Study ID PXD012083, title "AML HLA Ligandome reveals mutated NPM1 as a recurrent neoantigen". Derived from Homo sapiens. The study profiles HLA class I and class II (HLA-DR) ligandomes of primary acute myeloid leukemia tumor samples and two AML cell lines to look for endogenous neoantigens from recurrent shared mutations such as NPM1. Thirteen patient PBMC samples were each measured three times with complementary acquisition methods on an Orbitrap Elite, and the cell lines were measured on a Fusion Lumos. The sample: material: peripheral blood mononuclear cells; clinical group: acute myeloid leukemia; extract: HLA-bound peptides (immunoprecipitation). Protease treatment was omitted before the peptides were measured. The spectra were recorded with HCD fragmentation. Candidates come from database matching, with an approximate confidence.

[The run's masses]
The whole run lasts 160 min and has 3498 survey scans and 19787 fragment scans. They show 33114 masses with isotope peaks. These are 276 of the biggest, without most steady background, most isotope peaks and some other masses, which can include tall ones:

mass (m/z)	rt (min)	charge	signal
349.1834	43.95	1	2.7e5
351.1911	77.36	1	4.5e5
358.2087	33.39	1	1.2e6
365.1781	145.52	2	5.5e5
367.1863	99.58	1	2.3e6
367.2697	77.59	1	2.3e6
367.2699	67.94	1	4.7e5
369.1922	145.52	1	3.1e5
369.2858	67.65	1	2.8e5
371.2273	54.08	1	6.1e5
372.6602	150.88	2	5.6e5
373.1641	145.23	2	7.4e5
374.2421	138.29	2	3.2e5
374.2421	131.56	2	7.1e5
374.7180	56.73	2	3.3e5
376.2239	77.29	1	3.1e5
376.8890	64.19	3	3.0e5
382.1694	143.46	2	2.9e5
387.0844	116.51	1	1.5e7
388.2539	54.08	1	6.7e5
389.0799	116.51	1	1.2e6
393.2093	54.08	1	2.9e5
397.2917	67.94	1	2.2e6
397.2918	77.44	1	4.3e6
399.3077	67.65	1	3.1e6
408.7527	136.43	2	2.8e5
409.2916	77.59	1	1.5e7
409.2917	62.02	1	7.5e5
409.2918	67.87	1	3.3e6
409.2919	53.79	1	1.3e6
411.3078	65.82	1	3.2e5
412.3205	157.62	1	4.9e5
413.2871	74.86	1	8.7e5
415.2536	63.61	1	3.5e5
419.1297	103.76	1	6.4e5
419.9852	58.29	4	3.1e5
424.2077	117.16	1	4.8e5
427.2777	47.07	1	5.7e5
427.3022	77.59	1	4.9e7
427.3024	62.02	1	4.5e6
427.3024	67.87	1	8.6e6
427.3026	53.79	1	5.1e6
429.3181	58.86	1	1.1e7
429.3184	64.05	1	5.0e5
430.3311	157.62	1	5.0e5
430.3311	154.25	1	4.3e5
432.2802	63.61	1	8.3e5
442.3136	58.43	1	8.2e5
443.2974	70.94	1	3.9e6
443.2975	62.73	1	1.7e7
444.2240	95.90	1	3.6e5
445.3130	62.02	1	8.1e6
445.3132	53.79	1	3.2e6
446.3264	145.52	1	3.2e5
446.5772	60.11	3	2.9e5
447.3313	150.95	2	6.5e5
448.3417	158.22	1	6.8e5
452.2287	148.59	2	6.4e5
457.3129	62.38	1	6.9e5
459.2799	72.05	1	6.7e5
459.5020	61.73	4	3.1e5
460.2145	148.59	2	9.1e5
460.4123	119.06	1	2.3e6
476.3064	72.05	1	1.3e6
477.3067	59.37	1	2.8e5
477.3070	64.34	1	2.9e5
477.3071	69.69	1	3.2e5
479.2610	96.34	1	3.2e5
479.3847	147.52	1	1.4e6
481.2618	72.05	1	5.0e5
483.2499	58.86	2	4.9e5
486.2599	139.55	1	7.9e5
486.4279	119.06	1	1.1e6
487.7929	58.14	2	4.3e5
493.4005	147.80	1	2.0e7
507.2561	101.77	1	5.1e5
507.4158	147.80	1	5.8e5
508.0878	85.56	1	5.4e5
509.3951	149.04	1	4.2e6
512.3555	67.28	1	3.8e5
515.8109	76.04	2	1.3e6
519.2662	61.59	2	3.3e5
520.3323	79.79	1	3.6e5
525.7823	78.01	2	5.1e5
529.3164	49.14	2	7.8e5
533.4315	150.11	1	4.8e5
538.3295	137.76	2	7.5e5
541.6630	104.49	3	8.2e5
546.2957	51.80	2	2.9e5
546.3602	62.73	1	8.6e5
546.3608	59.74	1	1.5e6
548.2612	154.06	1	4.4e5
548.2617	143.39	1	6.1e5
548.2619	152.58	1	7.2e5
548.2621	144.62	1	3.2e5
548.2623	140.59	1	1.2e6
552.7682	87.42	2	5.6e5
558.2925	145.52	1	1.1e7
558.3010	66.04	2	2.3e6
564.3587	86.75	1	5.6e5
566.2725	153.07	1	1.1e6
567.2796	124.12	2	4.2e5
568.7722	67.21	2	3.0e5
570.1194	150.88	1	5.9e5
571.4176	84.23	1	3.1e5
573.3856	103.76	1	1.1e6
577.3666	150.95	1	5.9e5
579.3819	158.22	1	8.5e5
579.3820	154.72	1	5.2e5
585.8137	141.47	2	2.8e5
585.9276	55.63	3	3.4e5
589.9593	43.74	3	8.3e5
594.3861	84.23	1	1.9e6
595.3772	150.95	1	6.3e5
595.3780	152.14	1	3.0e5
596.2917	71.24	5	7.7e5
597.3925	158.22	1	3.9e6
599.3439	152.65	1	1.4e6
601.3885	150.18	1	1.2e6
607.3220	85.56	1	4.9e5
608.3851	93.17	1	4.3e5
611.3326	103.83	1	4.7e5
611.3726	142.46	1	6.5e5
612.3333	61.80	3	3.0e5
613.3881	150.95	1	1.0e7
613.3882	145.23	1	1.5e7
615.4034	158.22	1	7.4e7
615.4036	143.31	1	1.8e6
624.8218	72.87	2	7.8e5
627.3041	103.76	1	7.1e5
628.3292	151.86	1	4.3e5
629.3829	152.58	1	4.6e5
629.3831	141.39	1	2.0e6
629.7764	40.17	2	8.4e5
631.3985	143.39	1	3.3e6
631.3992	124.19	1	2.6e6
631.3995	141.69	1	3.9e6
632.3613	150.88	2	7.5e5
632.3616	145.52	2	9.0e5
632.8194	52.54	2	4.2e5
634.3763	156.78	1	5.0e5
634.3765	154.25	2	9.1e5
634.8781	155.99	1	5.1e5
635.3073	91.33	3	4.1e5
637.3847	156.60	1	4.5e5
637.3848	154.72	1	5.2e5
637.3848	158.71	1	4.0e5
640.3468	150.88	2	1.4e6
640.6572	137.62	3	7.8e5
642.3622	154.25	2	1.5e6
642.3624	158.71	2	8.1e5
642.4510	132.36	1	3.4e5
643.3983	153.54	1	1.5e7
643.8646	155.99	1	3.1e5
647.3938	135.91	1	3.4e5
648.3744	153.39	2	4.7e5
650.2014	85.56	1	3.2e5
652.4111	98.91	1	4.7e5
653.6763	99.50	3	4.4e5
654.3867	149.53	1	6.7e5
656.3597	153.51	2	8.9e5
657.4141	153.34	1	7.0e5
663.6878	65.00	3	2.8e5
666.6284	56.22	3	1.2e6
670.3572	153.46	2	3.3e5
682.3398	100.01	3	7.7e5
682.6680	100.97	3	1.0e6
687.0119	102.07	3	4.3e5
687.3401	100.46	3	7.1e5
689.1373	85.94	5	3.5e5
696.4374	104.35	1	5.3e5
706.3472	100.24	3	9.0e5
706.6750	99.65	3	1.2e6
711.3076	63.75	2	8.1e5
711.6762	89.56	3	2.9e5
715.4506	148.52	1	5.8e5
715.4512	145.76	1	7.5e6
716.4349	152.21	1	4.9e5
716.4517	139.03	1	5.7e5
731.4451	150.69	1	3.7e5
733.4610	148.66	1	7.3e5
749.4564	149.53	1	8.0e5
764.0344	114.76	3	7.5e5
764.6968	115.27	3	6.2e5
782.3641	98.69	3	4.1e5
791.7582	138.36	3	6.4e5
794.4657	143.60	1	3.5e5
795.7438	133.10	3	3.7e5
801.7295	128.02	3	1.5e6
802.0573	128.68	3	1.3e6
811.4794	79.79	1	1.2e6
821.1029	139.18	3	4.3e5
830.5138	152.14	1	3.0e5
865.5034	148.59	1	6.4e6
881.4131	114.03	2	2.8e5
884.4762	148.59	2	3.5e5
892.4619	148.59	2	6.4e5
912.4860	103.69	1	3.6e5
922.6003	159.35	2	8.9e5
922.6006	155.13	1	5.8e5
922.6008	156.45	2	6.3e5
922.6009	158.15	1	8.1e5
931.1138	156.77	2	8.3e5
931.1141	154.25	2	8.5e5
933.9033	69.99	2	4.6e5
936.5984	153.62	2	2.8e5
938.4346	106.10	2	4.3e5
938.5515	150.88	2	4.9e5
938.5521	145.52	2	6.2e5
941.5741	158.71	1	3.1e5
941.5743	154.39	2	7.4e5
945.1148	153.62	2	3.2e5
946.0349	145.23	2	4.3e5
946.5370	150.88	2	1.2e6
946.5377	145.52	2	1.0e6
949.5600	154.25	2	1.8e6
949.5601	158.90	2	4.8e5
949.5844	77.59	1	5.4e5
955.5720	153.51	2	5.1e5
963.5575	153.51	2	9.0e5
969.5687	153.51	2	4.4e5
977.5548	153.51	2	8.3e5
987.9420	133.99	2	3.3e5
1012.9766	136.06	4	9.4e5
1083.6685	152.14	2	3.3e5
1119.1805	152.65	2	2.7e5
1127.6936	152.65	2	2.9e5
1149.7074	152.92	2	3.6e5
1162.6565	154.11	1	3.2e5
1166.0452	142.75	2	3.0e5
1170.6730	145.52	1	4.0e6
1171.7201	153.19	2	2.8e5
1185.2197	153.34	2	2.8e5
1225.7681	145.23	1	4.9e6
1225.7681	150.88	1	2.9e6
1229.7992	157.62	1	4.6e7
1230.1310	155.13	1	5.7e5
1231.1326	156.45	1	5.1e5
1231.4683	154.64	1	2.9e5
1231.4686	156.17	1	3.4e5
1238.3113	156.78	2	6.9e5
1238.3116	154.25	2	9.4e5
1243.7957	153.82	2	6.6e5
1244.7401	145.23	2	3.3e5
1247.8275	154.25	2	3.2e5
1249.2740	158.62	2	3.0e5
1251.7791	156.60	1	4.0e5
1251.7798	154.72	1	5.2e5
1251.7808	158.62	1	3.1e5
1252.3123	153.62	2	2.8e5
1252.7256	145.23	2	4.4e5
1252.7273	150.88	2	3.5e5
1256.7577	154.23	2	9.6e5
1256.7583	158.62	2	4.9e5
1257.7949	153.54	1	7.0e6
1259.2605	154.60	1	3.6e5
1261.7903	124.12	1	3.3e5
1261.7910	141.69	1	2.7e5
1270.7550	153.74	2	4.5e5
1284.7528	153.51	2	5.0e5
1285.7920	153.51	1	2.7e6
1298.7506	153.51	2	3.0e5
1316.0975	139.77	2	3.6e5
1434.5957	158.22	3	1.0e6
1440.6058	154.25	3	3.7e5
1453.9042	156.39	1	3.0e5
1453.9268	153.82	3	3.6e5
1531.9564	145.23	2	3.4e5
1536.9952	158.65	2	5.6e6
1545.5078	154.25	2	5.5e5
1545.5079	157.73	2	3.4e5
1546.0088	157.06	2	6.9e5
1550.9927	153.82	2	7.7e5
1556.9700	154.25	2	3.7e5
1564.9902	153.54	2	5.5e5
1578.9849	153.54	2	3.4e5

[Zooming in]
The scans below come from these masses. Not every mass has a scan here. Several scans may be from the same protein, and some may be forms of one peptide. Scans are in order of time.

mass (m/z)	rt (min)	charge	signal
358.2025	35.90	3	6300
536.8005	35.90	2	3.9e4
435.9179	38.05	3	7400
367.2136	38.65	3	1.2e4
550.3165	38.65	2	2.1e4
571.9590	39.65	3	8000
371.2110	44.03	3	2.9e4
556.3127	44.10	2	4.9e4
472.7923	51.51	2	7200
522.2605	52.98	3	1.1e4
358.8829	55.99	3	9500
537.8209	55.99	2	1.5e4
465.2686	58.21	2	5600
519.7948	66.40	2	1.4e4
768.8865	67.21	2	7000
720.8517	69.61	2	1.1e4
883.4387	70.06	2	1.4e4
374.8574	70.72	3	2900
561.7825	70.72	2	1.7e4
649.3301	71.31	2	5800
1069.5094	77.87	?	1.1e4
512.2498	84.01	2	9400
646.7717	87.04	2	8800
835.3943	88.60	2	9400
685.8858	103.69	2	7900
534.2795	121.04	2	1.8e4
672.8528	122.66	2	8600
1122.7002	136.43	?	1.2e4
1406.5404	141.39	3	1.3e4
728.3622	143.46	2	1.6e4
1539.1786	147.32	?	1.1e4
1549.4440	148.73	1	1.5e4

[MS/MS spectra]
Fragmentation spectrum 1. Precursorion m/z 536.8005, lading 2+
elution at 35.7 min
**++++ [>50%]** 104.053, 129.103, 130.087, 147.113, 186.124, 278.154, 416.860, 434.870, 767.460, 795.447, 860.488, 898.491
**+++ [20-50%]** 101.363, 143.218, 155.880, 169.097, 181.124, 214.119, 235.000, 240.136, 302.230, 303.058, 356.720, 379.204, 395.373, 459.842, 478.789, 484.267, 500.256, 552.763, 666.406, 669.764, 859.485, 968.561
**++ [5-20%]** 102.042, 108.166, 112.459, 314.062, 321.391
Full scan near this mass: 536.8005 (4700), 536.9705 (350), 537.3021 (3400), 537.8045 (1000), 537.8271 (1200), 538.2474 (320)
Suggested sequence: NVNRPLTMK (0.99)
Matched peaks: 147.113 [y_1]; 278.154 [y_2]; 379.204 [y_3]; 859.485 [y_7]; 214.119 [b_2]; 484.267 [b_4]; 795.447 [b_7]; 129.103 [y_1-H2O]; 130.087 [y_1-NH3]; 186.124 [a_2]; 104.053 [imm(M)]

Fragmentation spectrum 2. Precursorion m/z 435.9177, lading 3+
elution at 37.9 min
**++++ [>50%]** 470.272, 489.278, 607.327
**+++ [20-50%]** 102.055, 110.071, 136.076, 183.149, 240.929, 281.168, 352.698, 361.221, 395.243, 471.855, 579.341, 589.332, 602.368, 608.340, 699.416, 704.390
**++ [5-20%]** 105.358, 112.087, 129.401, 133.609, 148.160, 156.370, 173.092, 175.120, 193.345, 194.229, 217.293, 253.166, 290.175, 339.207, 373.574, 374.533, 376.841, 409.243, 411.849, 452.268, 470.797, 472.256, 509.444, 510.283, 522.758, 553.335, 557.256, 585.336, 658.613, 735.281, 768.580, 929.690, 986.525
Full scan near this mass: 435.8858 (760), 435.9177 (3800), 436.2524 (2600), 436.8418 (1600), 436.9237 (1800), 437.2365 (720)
Suggested sequence: EALRHPIQVSR (0.99)
Matched peaks: 175.120 [y_1]; 361.221 [y_3]; 489.278 [y_4]; 602.368 [y_5]; 699.416 [y_6]; 553.335 [y_9^2]; 470.272 [b_4]; 607.327 [b_5]; 704.390 [b_6]; 352.698 [b_6^2]; 409.243 [b_7^2]; 472.256 [y_4-NH3]; 585.336 [y_5-NH3]; 452.268 [b_4-H2O]; 589.332 [b_5-H2O]; 102.055 [a_1]; 173.092 [a_2]; 579.341 [a_5]; 110.071 [imm(H)]; 112.087 [imm(R-NH3)]

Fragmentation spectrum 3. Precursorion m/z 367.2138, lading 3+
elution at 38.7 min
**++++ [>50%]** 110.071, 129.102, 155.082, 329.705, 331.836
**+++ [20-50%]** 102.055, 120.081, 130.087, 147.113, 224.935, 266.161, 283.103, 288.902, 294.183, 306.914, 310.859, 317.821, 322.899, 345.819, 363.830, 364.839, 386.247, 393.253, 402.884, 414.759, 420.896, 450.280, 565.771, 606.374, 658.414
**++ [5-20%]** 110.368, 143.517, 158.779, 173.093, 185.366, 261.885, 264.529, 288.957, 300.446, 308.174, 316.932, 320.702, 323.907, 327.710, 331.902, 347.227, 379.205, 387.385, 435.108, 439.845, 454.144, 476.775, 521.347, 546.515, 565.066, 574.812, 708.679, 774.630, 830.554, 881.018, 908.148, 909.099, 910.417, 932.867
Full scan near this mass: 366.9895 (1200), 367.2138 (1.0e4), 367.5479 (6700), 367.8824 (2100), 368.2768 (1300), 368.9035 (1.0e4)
Suggested sequence: EAAGLHKVFK (0.99)
Matched peaks: 147.113 [y_1]; 294.183 [y_2]; 393.253 [y_3]; 521.347 [y_4]; 658.414 [y_5]; 329.705 [y_5^2]; 386.247 [y_6^2]; 414.759 [y_7^2]; 450.280 [y_8^2]; 129.102 [y_1-H2O]; 130.087 [y_1-NH3]; 102.055 [a_1]; 173.093 [a_2]; 308.174 [internal GLH]; 110.071 [imm(H)]; 120.081 [imm(F)]

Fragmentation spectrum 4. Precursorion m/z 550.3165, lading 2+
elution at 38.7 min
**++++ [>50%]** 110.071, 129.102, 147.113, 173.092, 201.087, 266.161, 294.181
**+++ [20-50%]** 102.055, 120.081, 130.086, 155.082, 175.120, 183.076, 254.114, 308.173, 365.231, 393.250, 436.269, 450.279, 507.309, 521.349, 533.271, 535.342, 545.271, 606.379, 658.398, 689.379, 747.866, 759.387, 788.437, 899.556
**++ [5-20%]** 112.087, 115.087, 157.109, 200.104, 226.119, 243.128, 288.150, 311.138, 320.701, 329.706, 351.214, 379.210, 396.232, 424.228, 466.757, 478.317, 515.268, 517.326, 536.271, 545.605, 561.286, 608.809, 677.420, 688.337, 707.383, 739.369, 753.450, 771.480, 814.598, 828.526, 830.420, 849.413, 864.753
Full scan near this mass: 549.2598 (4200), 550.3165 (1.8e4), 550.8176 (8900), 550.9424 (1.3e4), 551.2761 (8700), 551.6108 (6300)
Same neutral mass as scan 3, at another charge and at about the same time. The peaks in common include scan 3's y_1, y_2, y_3, y_4, y_5, y_5^2 and y_8^2.
Suggested sequence: EAAGLHKVFK (0.99)
Matched peaks: 147.113 [y_1]; 294.181 [y_2]; 393.250 [y_3]; 521.349 [y_4]; 658.398 [y_5]; 329.706 [y_5^2]; 771.480 [y_6]; 450.279 [y_8^2]; 201.087 [b_2]; 707.383 [b_7]; 129.102 [y_1-H2O]; 130.086 [y_1-NH3]; 183.076 [b_2-H2O]; 254.114 [b_3-H2O]; 311.138 [b_4-H2O]; 689.379 [b_7-H2O]; 788.437 [b_8-H2O]; 102.055 [a_1]; 173.092 [a_2]; 200.104 [internal AAG]; 266.161 [internal HK]; 308.173 [internal GLH]; 365.231 [internal HKV]; 379.210 [internal AGLH]; 436.269 [internal GLHK]; 478.317 [internal LHKV]; 110.071 [imm(H)]; 120.081 [imm(F)]

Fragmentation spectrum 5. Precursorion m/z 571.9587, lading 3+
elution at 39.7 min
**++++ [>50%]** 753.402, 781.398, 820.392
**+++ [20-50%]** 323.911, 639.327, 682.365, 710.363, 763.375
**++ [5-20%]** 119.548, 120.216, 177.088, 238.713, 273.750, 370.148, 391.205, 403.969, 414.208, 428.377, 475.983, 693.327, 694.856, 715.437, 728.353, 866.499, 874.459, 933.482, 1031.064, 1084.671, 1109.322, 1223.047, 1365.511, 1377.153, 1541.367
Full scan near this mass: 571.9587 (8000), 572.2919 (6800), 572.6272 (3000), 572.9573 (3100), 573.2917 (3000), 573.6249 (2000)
Suggested sequence: QERPGAAAIGSARGQSTG (0.90)
Matched peaks: 177.088 [y_2]; 763.375 [y_8]; 820.392 [y_9]; 933.482 [y_10]; 414.208 [b_3]; 639.327 [b_6]; 710.363 [b_7]; 781.398 [b_8]; 391.205 [b_8^2]; 693.327 [b_7-NH3]; 682.365 [a_7]; 753.402 [a_8]

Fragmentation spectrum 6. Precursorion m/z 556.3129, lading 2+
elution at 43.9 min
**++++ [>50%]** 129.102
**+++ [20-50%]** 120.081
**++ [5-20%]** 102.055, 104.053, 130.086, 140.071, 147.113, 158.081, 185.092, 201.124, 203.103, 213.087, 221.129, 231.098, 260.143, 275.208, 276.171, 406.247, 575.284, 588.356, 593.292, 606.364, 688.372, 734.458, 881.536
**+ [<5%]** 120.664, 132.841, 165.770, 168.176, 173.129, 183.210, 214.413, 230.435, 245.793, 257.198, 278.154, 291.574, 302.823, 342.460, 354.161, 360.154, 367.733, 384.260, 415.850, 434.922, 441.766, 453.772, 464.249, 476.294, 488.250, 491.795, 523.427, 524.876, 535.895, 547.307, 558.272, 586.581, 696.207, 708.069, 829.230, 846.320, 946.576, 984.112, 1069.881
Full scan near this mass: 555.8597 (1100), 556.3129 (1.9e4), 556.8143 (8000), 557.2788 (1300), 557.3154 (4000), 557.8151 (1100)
Suggested sequence: ETFKSIMKK (0.99)
Matched peaks: 147.113 [y_1]; 275.208 [y_2]; 406.247 [y_3]; 606.364 [y_5]; 734.458 [y_6]; 367.733 [y_6^2]; 881.536 [y_7]; 491.795 [y_8^2]; 231.098 [b_2]; 593.292 [b_5]; 129.102 [y_1-H2O]; 130.086 [y_1-NH3]; 257.198 [y_2-H2O]; 588.356 [y_5-H2O]; 213.087 [b_2-H2O]; 360.154 [b_3-H2O]; 488.250 [b_4-H2O]; 575.284 [b_5-H2O]; 688.372 [b_6-H2O]; 102.055 [a_1]; 203.103 [a_2]; 547.307 [parent-H2O^2]; 173.129 [internal SI-CO]; 201.124 [internal SI]; 260.143 [internal MK]; 276.171 [internal FK]; 464.249 [internal TFKS]; 104.053 [imm(M)]; 120.081 [imm(F)]

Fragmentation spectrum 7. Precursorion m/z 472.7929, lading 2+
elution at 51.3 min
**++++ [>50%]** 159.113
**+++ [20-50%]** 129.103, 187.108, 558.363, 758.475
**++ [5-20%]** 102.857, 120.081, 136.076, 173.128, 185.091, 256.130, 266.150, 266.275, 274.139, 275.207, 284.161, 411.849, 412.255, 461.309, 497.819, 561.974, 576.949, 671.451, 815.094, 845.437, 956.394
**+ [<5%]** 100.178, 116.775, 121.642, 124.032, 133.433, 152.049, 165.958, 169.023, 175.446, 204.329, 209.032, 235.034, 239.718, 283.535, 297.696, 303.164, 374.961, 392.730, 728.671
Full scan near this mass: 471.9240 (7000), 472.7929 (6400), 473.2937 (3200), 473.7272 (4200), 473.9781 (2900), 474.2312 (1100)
Suggested sequence: SVSLPSVKK (0.99)
Matched peaks: 275.207 [y_2]; 461.309 [y_4]; 558.363 [y_5]; 671.451 [y_6]; 758.475 [y_7]; 187.108 [b_2]; 274.139 [b_3]; 129.103 [y_1-H2O]; 256.130 [b_3-H2O]; 159.113 [a_2]; 185.091 [internal PS]; 266.150 [internal PSV-H2O]; 284.161 [internal PSV]; 412.255 [internal PSVK]

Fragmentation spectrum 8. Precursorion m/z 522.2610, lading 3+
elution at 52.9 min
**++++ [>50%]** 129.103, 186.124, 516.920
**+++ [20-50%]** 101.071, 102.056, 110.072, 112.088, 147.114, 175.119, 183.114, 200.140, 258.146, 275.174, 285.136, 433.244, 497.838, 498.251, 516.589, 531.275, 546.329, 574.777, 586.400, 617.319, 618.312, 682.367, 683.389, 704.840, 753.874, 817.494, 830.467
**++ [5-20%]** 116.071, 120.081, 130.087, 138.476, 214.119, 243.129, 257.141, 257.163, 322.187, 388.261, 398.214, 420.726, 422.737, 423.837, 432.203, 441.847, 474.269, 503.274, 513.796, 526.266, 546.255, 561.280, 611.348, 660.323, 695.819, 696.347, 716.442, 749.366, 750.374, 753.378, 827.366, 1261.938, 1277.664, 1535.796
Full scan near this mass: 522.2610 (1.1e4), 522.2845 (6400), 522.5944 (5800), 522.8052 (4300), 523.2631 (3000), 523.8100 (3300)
Suggested sequence: RMGSVERMGSGIER (0.99)
Matched peaks: 175.119 [y_1]; 474.269 [y_4]; 618.312 [y_6]; 749.366 [y_7]; 704.840 [y_13^2]; 432.203 [b_4]; 531.275 [b_5]; 660.323 [b_6]; 546.255 [b_10^2]; 574.777 [b_11^2]; 695.819 [b_13^2]; 516.589 [parent-NH3^3]; 258.146 [internal SGI]; 102.056 [imm(E)]; 112.088 [imm(R-NH3)]; 516.920 [parent-NH3^3+i]
Another precursor seems to contribute: NVFHIASQK, 2+, precursor 522.28. Ions: 147.114 [y_1]; 214.119 [b_2]; 275.174 [y_2]; 433.244 [y_4]; 498.251 [b_4]; 546.329 [y_5]; 682.367 [b_6]; 683.389 [y_6]

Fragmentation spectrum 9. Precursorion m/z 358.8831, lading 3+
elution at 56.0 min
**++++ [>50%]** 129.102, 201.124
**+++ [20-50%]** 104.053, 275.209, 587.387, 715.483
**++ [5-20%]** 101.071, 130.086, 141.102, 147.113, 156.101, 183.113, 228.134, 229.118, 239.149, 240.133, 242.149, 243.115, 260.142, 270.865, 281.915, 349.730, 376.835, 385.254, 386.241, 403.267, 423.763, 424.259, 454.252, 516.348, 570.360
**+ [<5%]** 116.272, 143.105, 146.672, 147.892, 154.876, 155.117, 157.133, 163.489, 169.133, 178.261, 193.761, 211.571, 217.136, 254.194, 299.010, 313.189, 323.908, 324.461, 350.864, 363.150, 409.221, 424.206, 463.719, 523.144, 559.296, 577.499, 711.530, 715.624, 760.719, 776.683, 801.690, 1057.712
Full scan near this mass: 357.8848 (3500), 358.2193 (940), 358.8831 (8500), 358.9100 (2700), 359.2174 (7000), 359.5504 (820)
Suggested sequence: DLMKALQKK (0.99)
Matched peaks: 147.113 [y_1]; 275.209 [y_2]; 403.267 [y_3]; 516.348 [y_4]; 587.387 [y_5]; 715.483 [y_6]; 423.763 [y_7^2]; 229.118 [b_2]; 559.296 [b_5]; 129.102 [y_1-H2O]; 130.086 [y_1-NH3]; 385.254 [y_3-H2O]; 386.241 [y_3-NH3]; 570.360 [y_5-NH3]; 349.730 [y_6-NH3^2]; 201.124 [a_2]; 242.149 [internal LQ]; 260.142 [internal MK]; 313.189 [internal ALQ]; 101.071 [imm(Q)]; 104.053 [imm(M)]

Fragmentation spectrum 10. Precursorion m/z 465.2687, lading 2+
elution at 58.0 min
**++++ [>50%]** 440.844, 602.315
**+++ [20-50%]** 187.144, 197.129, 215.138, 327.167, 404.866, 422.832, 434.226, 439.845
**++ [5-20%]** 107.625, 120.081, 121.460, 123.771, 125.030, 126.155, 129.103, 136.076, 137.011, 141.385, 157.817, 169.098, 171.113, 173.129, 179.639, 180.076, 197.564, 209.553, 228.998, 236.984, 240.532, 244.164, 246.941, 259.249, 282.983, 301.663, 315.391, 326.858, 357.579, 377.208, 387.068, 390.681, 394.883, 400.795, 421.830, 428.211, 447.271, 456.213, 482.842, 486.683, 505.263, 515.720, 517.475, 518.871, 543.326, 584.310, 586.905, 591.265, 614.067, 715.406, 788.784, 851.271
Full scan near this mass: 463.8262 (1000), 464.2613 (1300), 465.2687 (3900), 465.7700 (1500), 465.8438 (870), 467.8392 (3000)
Suggested sequence: ITLPAGTEK (0.99)
Matched peaks: 377.208 [y_3]; 434.226 [y_4]; 505.263 [y_5]; 602.315 [y_6]; 301.663 [y_6^2]; 715.406 [y_7]; 215.138 [b_2]; 129.103 [y_1-H2O]; 584.310 [y_6-H2O]; 197.129 [b_2-H2O]; 187.144 [a_2]; 327.167 [internal PAGT]; 456.213 [internal PAGTE]

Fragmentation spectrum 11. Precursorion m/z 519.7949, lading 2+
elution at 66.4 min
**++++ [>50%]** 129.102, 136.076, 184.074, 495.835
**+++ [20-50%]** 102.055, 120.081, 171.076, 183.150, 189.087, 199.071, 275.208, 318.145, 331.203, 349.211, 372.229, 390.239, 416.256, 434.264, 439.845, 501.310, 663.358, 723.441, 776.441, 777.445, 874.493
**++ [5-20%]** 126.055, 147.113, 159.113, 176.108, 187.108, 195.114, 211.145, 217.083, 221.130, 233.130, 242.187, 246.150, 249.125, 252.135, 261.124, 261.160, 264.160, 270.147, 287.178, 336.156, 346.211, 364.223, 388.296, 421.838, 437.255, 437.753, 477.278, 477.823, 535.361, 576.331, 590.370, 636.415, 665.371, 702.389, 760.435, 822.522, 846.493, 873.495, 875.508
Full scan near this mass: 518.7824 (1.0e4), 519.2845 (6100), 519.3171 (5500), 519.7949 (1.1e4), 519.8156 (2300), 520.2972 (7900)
Suggested sequence: ESVSTFLKK (0.99)
Matched peaks: 147.113 [y_1]; 275.208 [y_2]; 388.296 [y_3]; 535.361 [y_4]; 636.415 [y_5]; 723.441 [y_6]; 822.522 [y_7]; 217.083 [b_2]; 129.102 [y_1-H2O]; 199.071 [b_2-H2O]; 102.055 [a_1]; 189.087 [a_2]; 120.081 [imm(F)]

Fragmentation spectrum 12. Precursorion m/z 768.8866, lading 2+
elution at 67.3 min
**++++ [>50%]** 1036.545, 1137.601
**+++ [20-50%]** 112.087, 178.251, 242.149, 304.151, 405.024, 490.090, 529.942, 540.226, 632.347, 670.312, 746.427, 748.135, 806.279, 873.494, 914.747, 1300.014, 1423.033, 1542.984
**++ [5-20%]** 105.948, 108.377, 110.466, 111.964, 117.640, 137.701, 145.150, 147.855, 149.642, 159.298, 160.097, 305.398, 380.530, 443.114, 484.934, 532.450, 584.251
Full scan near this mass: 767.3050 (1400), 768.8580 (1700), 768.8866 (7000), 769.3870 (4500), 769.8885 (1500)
Suggested sequence: GDVQTYQIRTAPTS (0.90)
Matched peaks: 304.151 [y_3]; 632.347 [y_6]; 873.494 [y_8]; 1036.545 [y_9]; 1137.601 [y_10]; 112.087 [imm(R-NH3)]

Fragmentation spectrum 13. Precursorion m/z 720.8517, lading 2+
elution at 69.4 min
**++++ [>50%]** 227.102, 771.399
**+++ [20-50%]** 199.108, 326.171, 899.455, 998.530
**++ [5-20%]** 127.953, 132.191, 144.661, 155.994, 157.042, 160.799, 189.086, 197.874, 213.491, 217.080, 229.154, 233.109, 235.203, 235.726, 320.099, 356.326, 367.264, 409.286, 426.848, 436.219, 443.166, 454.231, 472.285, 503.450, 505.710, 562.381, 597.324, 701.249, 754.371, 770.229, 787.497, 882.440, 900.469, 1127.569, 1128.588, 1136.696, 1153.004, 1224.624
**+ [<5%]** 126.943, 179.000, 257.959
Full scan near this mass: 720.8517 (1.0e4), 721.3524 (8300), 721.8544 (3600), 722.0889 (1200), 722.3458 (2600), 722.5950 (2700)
Suggested sequence: SEPEVQPSDRSPL (0.99)
Matched peaks: 229.154 [y_2]; 472.285 [y_4]; 771.399 [y_7]; 899.455 [y_8]; 998.530 [y_9]; 1127.569 [y_10]; 1224.624 [y_11]; 217.080 [b_2]; 754.371 [y_7-NH3]; 882.440 [y_8-NH3]; 189.086 [a_2]; 199.108 [internal EP-CO]; 227.102 [internal EP]; 326.171 [internal PEV]; 454.231 [internal PEVQ]

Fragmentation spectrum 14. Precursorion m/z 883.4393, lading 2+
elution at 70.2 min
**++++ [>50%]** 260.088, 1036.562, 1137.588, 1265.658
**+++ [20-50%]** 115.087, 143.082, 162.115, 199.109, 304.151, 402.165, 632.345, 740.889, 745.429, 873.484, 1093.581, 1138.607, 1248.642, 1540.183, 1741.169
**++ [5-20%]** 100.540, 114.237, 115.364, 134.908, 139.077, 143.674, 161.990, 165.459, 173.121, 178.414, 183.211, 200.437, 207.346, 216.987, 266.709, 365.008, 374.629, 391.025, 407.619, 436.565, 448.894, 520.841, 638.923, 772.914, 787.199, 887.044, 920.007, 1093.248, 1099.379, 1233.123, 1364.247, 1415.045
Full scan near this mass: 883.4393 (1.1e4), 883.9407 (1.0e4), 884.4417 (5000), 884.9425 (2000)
Compared with scan 12, this peptide measures about 229.11 Da heavier. Recurring here: that scan's y_3, y_6, y_8, y_9 and y_10.
Suggested sequence: AASGDVQTYQIRTAPTS (0.99)
Matched peaks: 304.151 [y_3]; 632.345 [y_6]; 745.429 [y_7]; 873.484 [y_8]; 1036.562 [y_9]; 1137.588 [y_10]; 1265.658 [y_11]; 143.082 [b_2]; 402.165 [b_5]; 1248.642 [y_11-NH3]; 115.087 [a_2]; 260.088 [internal SGD]

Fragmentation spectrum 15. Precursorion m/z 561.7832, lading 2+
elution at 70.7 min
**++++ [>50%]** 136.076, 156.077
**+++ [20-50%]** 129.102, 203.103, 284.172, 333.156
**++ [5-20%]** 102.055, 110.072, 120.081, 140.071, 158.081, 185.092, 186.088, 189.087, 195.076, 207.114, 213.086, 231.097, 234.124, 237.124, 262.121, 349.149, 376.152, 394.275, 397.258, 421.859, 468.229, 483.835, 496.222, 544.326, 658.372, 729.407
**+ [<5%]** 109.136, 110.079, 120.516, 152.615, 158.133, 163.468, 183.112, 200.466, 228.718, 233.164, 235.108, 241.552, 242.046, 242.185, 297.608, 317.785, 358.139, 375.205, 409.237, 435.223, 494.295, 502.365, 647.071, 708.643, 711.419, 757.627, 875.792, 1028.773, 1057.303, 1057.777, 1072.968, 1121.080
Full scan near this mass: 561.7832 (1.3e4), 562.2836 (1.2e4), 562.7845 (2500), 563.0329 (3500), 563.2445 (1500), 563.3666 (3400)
Suggested sequence: ETYANFIKH (0.99)
Matched peaks: 156.077 [y_1]; 284.172 [y_2]; 397.258 [y_3]; 544.326 [y_4]; 658.372 [y_5]; 729.407 [y_6]; 231.097 [b_2]; 213.086 [b_2-H2O]; 376.152 [b_3-H2O]; 102.055 [a_1]; 203.103 [a_2]; 186.088 [internal AN]; 207.114 [internal YA-CO]; 234.124 [internal NF-CO]; 235.108 [internal YA]; 242.185 [internal IK]; 262.121 [internal NF]; 333.156 [internal ANF]; 349.149 [internal YAN]; 375.205 [internal NFI]; 496.222 [internal YANF]; 110.072 [imm(H)]; 120.081 [imm(F)]; 136.076 [imm(Y)]

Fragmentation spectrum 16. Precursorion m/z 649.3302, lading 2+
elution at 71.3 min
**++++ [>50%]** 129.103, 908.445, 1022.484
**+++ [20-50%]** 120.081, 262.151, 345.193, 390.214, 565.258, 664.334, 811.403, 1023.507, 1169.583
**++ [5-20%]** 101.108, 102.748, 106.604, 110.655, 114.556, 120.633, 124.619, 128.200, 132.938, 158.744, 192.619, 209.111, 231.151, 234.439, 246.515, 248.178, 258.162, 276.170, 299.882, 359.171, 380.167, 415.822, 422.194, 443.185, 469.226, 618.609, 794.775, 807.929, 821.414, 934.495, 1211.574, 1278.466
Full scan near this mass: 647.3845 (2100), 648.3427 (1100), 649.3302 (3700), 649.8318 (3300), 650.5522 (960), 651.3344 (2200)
Suggested sequence: KFNPFVTSDRS (0.99)
Matched peaks: 262.151 [y_2]; 565.258 [y_5]; 664.334 [y_6]; 811.403 [y_7]; 908.445 [y_8]; 1022.484 [y_9]; 276.170 [b_2]; 390.214 [b_3]; 359.171 [y_3-H2O]; 258.162 [b_2-H2O]; 101.108 [a_1]; 248.178 [a_2]; 120.081 [imm(F)]

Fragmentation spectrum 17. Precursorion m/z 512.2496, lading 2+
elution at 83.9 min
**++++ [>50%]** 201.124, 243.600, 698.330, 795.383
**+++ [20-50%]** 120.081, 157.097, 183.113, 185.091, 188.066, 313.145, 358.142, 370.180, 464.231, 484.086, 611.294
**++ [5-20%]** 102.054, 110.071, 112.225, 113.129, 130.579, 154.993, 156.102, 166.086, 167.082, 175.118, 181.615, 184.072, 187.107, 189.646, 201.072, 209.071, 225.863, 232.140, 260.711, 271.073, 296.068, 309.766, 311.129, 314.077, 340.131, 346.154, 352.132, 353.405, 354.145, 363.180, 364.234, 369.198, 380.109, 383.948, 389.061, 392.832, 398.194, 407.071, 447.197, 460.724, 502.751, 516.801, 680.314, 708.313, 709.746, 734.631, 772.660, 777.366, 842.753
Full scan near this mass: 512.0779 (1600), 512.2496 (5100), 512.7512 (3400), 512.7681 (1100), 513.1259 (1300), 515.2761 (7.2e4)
Suggested sequence: EVPSFTMGR (0.99)
Matched peaks: 175.118 [y_1]; 232.140 [y_2]; 363.180 [y_3]; 464.231 [y_4]; 611.294 [y_5]; 698.330 [y_6]; 795.383 [y_7]; 398.194 [y_7^2]; 346.154 [y_3-NH3]; 447.197 [y_4-NH3]; 680.314 [y_6-H2O]; 777.366 [y_7-H2O]; 102.054 [a_1]; 201.124 [a_2]; 157.097 [internal PS-CO]; 167.082 [internal PS-H2O]; 185.091 [internal PS]; 120.081 [imm(F)]

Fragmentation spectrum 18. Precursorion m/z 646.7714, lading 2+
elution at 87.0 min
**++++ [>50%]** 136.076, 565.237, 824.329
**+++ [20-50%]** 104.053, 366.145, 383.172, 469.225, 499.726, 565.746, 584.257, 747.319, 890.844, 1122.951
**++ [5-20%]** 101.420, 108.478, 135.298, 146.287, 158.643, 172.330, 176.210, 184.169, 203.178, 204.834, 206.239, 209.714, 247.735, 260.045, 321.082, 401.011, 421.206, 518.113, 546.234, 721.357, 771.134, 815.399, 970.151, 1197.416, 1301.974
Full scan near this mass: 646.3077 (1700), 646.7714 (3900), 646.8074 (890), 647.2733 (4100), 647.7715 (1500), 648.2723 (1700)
Suggested sequence: [Gln->pyro-Glu]-QRDYYDRMY (0.99)
Matched peaks: 469.225 [y_3]; 584.257 [y_4]; 747.319 [y_5]; 383.172 [b_3]; 546.234 [b_4]; 824.329 [b_6]; 366.145 [b_3-NH3]; 104.053 [imm(M)]; 136.076 [imm(Y)]

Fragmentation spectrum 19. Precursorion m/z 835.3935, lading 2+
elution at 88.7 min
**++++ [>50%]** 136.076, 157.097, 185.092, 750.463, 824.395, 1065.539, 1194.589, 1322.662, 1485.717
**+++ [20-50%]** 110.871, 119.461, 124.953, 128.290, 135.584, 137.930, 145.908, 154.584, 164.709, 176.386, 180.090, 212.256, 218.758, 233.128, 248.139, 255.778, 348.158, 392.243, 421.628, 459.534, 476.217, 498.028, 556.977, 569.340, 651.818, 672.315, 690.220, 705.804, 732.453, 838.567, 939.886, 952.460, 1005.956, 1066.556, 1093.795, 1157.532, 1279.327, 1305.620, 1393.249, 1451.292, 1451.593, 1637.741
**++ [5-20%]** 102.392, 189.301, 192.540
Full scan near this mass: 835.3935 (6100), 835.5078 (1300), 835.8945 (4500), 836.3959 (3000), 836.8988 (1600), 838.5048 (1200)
Suggested sequence: SPYQELQGQRSDVY (0.90)
Matched peaks: 824.395 [y_7]; 952.460 [y_8]; 1065.539 [y_9]; 1194.589 [y_10]; 1322.662 [y_11]; 1485.717 [y_12]; 185.092 [b_2]; 348.158 [b_3]; 476.217 [b_4]; 1305.620 [y_11-NH3]; 157.097 [a_2]; 136.076 [imm(Y)]

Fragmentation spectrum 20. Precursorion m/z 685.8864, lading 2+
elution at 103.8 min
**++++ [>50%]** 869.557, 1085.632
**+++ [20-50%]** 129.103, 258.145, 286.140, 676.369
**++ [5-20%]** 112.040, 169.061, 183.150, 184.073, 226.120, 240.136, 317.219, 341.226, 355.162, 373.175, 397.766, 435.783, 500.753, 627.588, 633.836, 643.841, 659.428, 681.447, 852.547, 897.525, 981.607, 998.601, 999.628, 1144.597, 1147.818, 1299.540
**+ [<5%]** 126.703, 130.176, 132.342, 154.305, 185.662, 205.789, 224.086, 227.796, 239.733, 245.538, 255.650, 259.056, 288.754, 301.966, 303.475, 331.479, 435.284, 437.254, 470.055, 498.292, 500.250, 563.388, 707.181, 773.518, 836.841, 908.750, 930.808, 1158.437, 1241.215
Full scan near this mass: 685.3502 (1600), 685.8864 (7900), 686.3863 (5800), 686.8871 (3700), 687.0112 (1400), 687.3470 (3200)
Suggested sequence: [Acetyl]-SGVSEPLSRVKLG (0.90)
Matched peaks: 317.219 [y_3]; 659.428 [y_6]; 869.557 [y_8]; 435.284 [y_8^2]; 998.601 [y_9]; 1085.632 [y_10]; 286.140 [b_3]; 373.175 [b_4]; 169.061 [b_2-H2O]; 355.162 [b_4-H2O]; 258.145 [a_3]; 681.447 [internal PLSRVK]

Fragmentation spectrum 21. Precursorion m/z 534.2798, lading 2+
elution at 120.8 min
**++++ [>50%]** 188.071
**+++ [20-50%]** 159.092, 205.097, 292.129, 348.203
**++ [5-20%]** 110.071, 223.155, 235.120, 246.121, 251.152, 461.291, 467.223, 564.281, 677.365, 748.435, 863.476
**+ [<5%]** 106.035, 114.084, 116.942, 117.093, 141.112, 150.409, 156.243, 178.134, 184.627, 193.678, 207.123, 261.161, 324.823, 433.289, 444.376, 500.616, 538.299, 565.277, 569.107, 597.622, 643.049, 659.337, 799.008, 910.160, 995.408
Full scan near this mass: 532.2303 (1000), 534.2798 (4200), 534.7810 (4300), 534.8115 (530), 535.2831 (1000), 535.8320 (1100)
Suggested sequence: LPHITDVSW (0.99)
Matched peaks: 205.097 [y_1]; 292.129 [y_2]; 348.203 [b_3]; 461.291 [b_4]; 677.365 [b_6]; 863.476 [b_8]; 467.223 [internal HITD]; 564.281 [internal PHITD]; 110.071 [imm(H)]; 159.092 [imm(W)]

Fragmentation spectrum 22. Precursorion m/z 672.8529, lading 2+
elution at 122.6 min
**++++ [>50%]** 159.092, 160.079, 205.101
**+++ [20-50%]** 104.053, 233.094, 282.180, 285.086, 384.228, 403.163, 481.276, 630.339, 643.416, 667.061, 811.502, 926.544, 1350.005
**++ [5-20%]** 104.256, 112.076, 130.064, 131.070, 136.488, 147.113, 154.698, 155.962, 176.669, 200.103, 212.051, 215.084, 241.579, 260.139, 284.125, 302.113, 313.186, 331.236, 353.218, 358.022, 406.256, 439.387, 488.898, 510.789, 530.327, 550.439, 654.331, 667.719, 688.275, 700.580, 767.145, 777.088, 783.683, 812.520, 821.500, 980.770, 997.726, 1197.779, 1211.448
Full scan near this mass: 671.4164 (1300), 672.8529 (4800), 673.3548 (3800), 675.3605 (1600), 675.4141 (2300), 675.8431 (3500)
Suggested sequence: MTWDPALAQIAK (0.99)
Matched peaks: 147.113 [y_1]; 331.236 [y_3]; 530.327 [y_5]; 643.416 [y_6]; 811.502 [y_8]; 406.256 [y_8^2]; 926.544 [y_9]; 233.094 [b_2]; 215.084 [b_2-H2O]; 205.101 [a_2]; 282.180 [internal PAL]; 284.125 [internal DPA]; 313.186 [internal LAQ]; 353.218 [internal PALA]; 384.228 [internal ALAQ]; 403.163 [internal TWD]; 481.276 [internal PALAQ]; 104.053 [imm(M)]; 159.092 [imm(W)]

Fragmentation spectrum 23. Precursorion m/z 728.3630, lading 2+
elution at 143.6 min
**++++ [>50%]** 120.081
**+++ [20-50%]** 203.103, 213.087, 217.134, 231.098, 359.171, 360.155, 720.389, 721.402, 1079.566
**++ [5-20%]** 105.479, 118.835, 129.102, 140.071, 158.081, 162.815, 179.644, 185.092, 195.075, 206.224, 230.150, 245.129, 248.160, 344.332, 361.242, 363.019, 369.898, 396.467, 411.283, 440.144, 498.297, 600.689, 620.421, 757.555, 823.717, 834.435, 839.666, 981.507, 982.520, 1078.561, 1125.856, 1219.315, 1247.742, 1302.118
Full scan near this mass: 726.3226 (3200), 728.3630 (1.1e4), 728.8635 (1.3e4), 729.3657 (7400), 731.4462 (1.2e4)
Suggested sequence: ETFPFNPFDLTK (0.99)
Matched peaks: 248.160 [y_2]; 361.242 [y_3]; 720.389 [y_6]; 834.435 [y_7]; 981.507 [y_8]; 1078.561 [y_9]; 231.098 [b_2]; 129.102 [y_1-H2O]; 230.150 [y_2-H2O]; 213.087 [b_2-H2O]; 360.155 [b_3-H2O]; 203.103 [a_2]; 217.134 [internal FP-CO]; 245.129 [internal FP]; 359.171 [internal PFN]; 120.081 [imm(F)]

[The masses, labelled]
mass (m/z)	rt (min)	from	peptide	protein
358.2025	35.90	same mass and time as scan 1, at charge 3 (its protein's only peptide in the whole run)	NVNRPLTMK	GATA2 (rests on one peptide)
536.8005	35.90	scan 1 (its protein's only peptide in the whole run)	NVNRPLTMK	GATA2 (rests on one peptide)
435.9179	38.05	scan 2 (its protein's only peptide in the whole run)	EALRHPIQVSR	ATAD3A (or a close relative) (rests on one peptide)
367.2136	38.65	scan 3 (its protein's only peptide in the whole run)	EAAGLHKVFK	TOP2B (rests on one peptide)
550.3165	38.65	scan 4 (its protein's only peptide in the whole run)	EAAGLHKVFK	TOP2B (rests on one peptide)
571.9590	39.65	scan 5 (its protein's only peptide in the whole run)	QERPGAAAIGSARGQSTG	ATXN2L (rests on one peptide)
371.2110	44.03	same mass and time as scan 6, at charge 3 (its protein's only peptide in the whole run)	ETFKSIMKK	RELA (rests on one peptide)
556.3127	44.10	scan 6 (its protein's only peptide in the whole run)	ETFKSIMKK	RELA (rests on one peptide)
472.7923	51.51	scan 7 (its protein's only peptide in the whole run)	SVSLPSVKK	RNF19A (rests on one peptide)
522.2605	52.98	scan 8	RMGSVERMGSGIER	HNRNPM
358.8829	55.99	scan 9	DLMKALQKK	APBB1IP
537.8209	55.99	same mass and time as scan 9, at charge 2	DLMKALQKK	APBB1IP
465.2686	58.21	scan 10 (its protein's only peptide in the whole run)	ITLPAGTEK	ARHGAP4 (rests on one peptide)
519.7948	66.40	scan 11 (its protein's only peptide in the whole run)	ESVSTFLKK	DDX60 (rests on one peptide)
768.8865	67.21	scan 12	GDVQTYQIRTAPTS	CREB1
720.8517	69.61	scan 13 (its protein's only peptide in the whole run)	SEPEVQPSDRSPL	MYO9B (rests on one peptide)
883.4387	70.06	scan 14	AASGDVQTYQIRTAPTS	CREB1
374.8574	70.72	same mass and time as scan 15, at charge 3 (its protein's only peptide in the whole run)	ETYANFIKH	ATL2 (rests on one peptide)
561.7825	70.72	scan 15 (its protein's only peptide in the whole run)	ETYANFIKH	ATL2 (rests on one peptide)
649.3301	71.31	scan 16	KFNPFVTSDRS	RPL26 (or a close relative)
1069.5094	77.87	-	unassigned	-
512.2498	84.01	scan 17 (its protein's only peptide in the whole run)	EVPSFTMGR	PRKRIP1 (rests on one peptide)
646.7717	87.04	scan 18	[Gln->pyro-Glu]-QRDYYDRMY	HNRNPC
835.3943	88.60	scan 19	SPYQELQGQRSDVY	TYROBP
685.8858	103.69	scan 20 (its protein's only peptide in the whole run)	[Acetyl]-SGVSEPLSRVKLG	PTK2B (rests on one peptide)
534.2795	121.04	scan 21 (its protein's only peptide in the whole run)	LPHITDVSW	COMMD3 (rests on one peptide)
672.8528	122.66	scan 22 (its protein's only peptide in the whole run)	MTWDPALAQIAK	GLIPR1 (rests on one peptide)
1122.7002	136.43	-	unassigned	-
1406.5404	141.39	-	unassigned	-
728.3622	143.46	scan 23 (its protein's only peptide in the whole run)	ETFPFNPFDLTK	CAT (rests on one peptide)
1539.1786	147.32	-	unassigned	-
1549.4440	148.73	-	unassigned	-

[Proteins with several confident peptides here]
- Scans 12 and 14: 2 peptides of Cyclic AMP-responsive element-binding protein 1 (CREB1, P16220). These scans cover residues 230-246 of its 327 residues.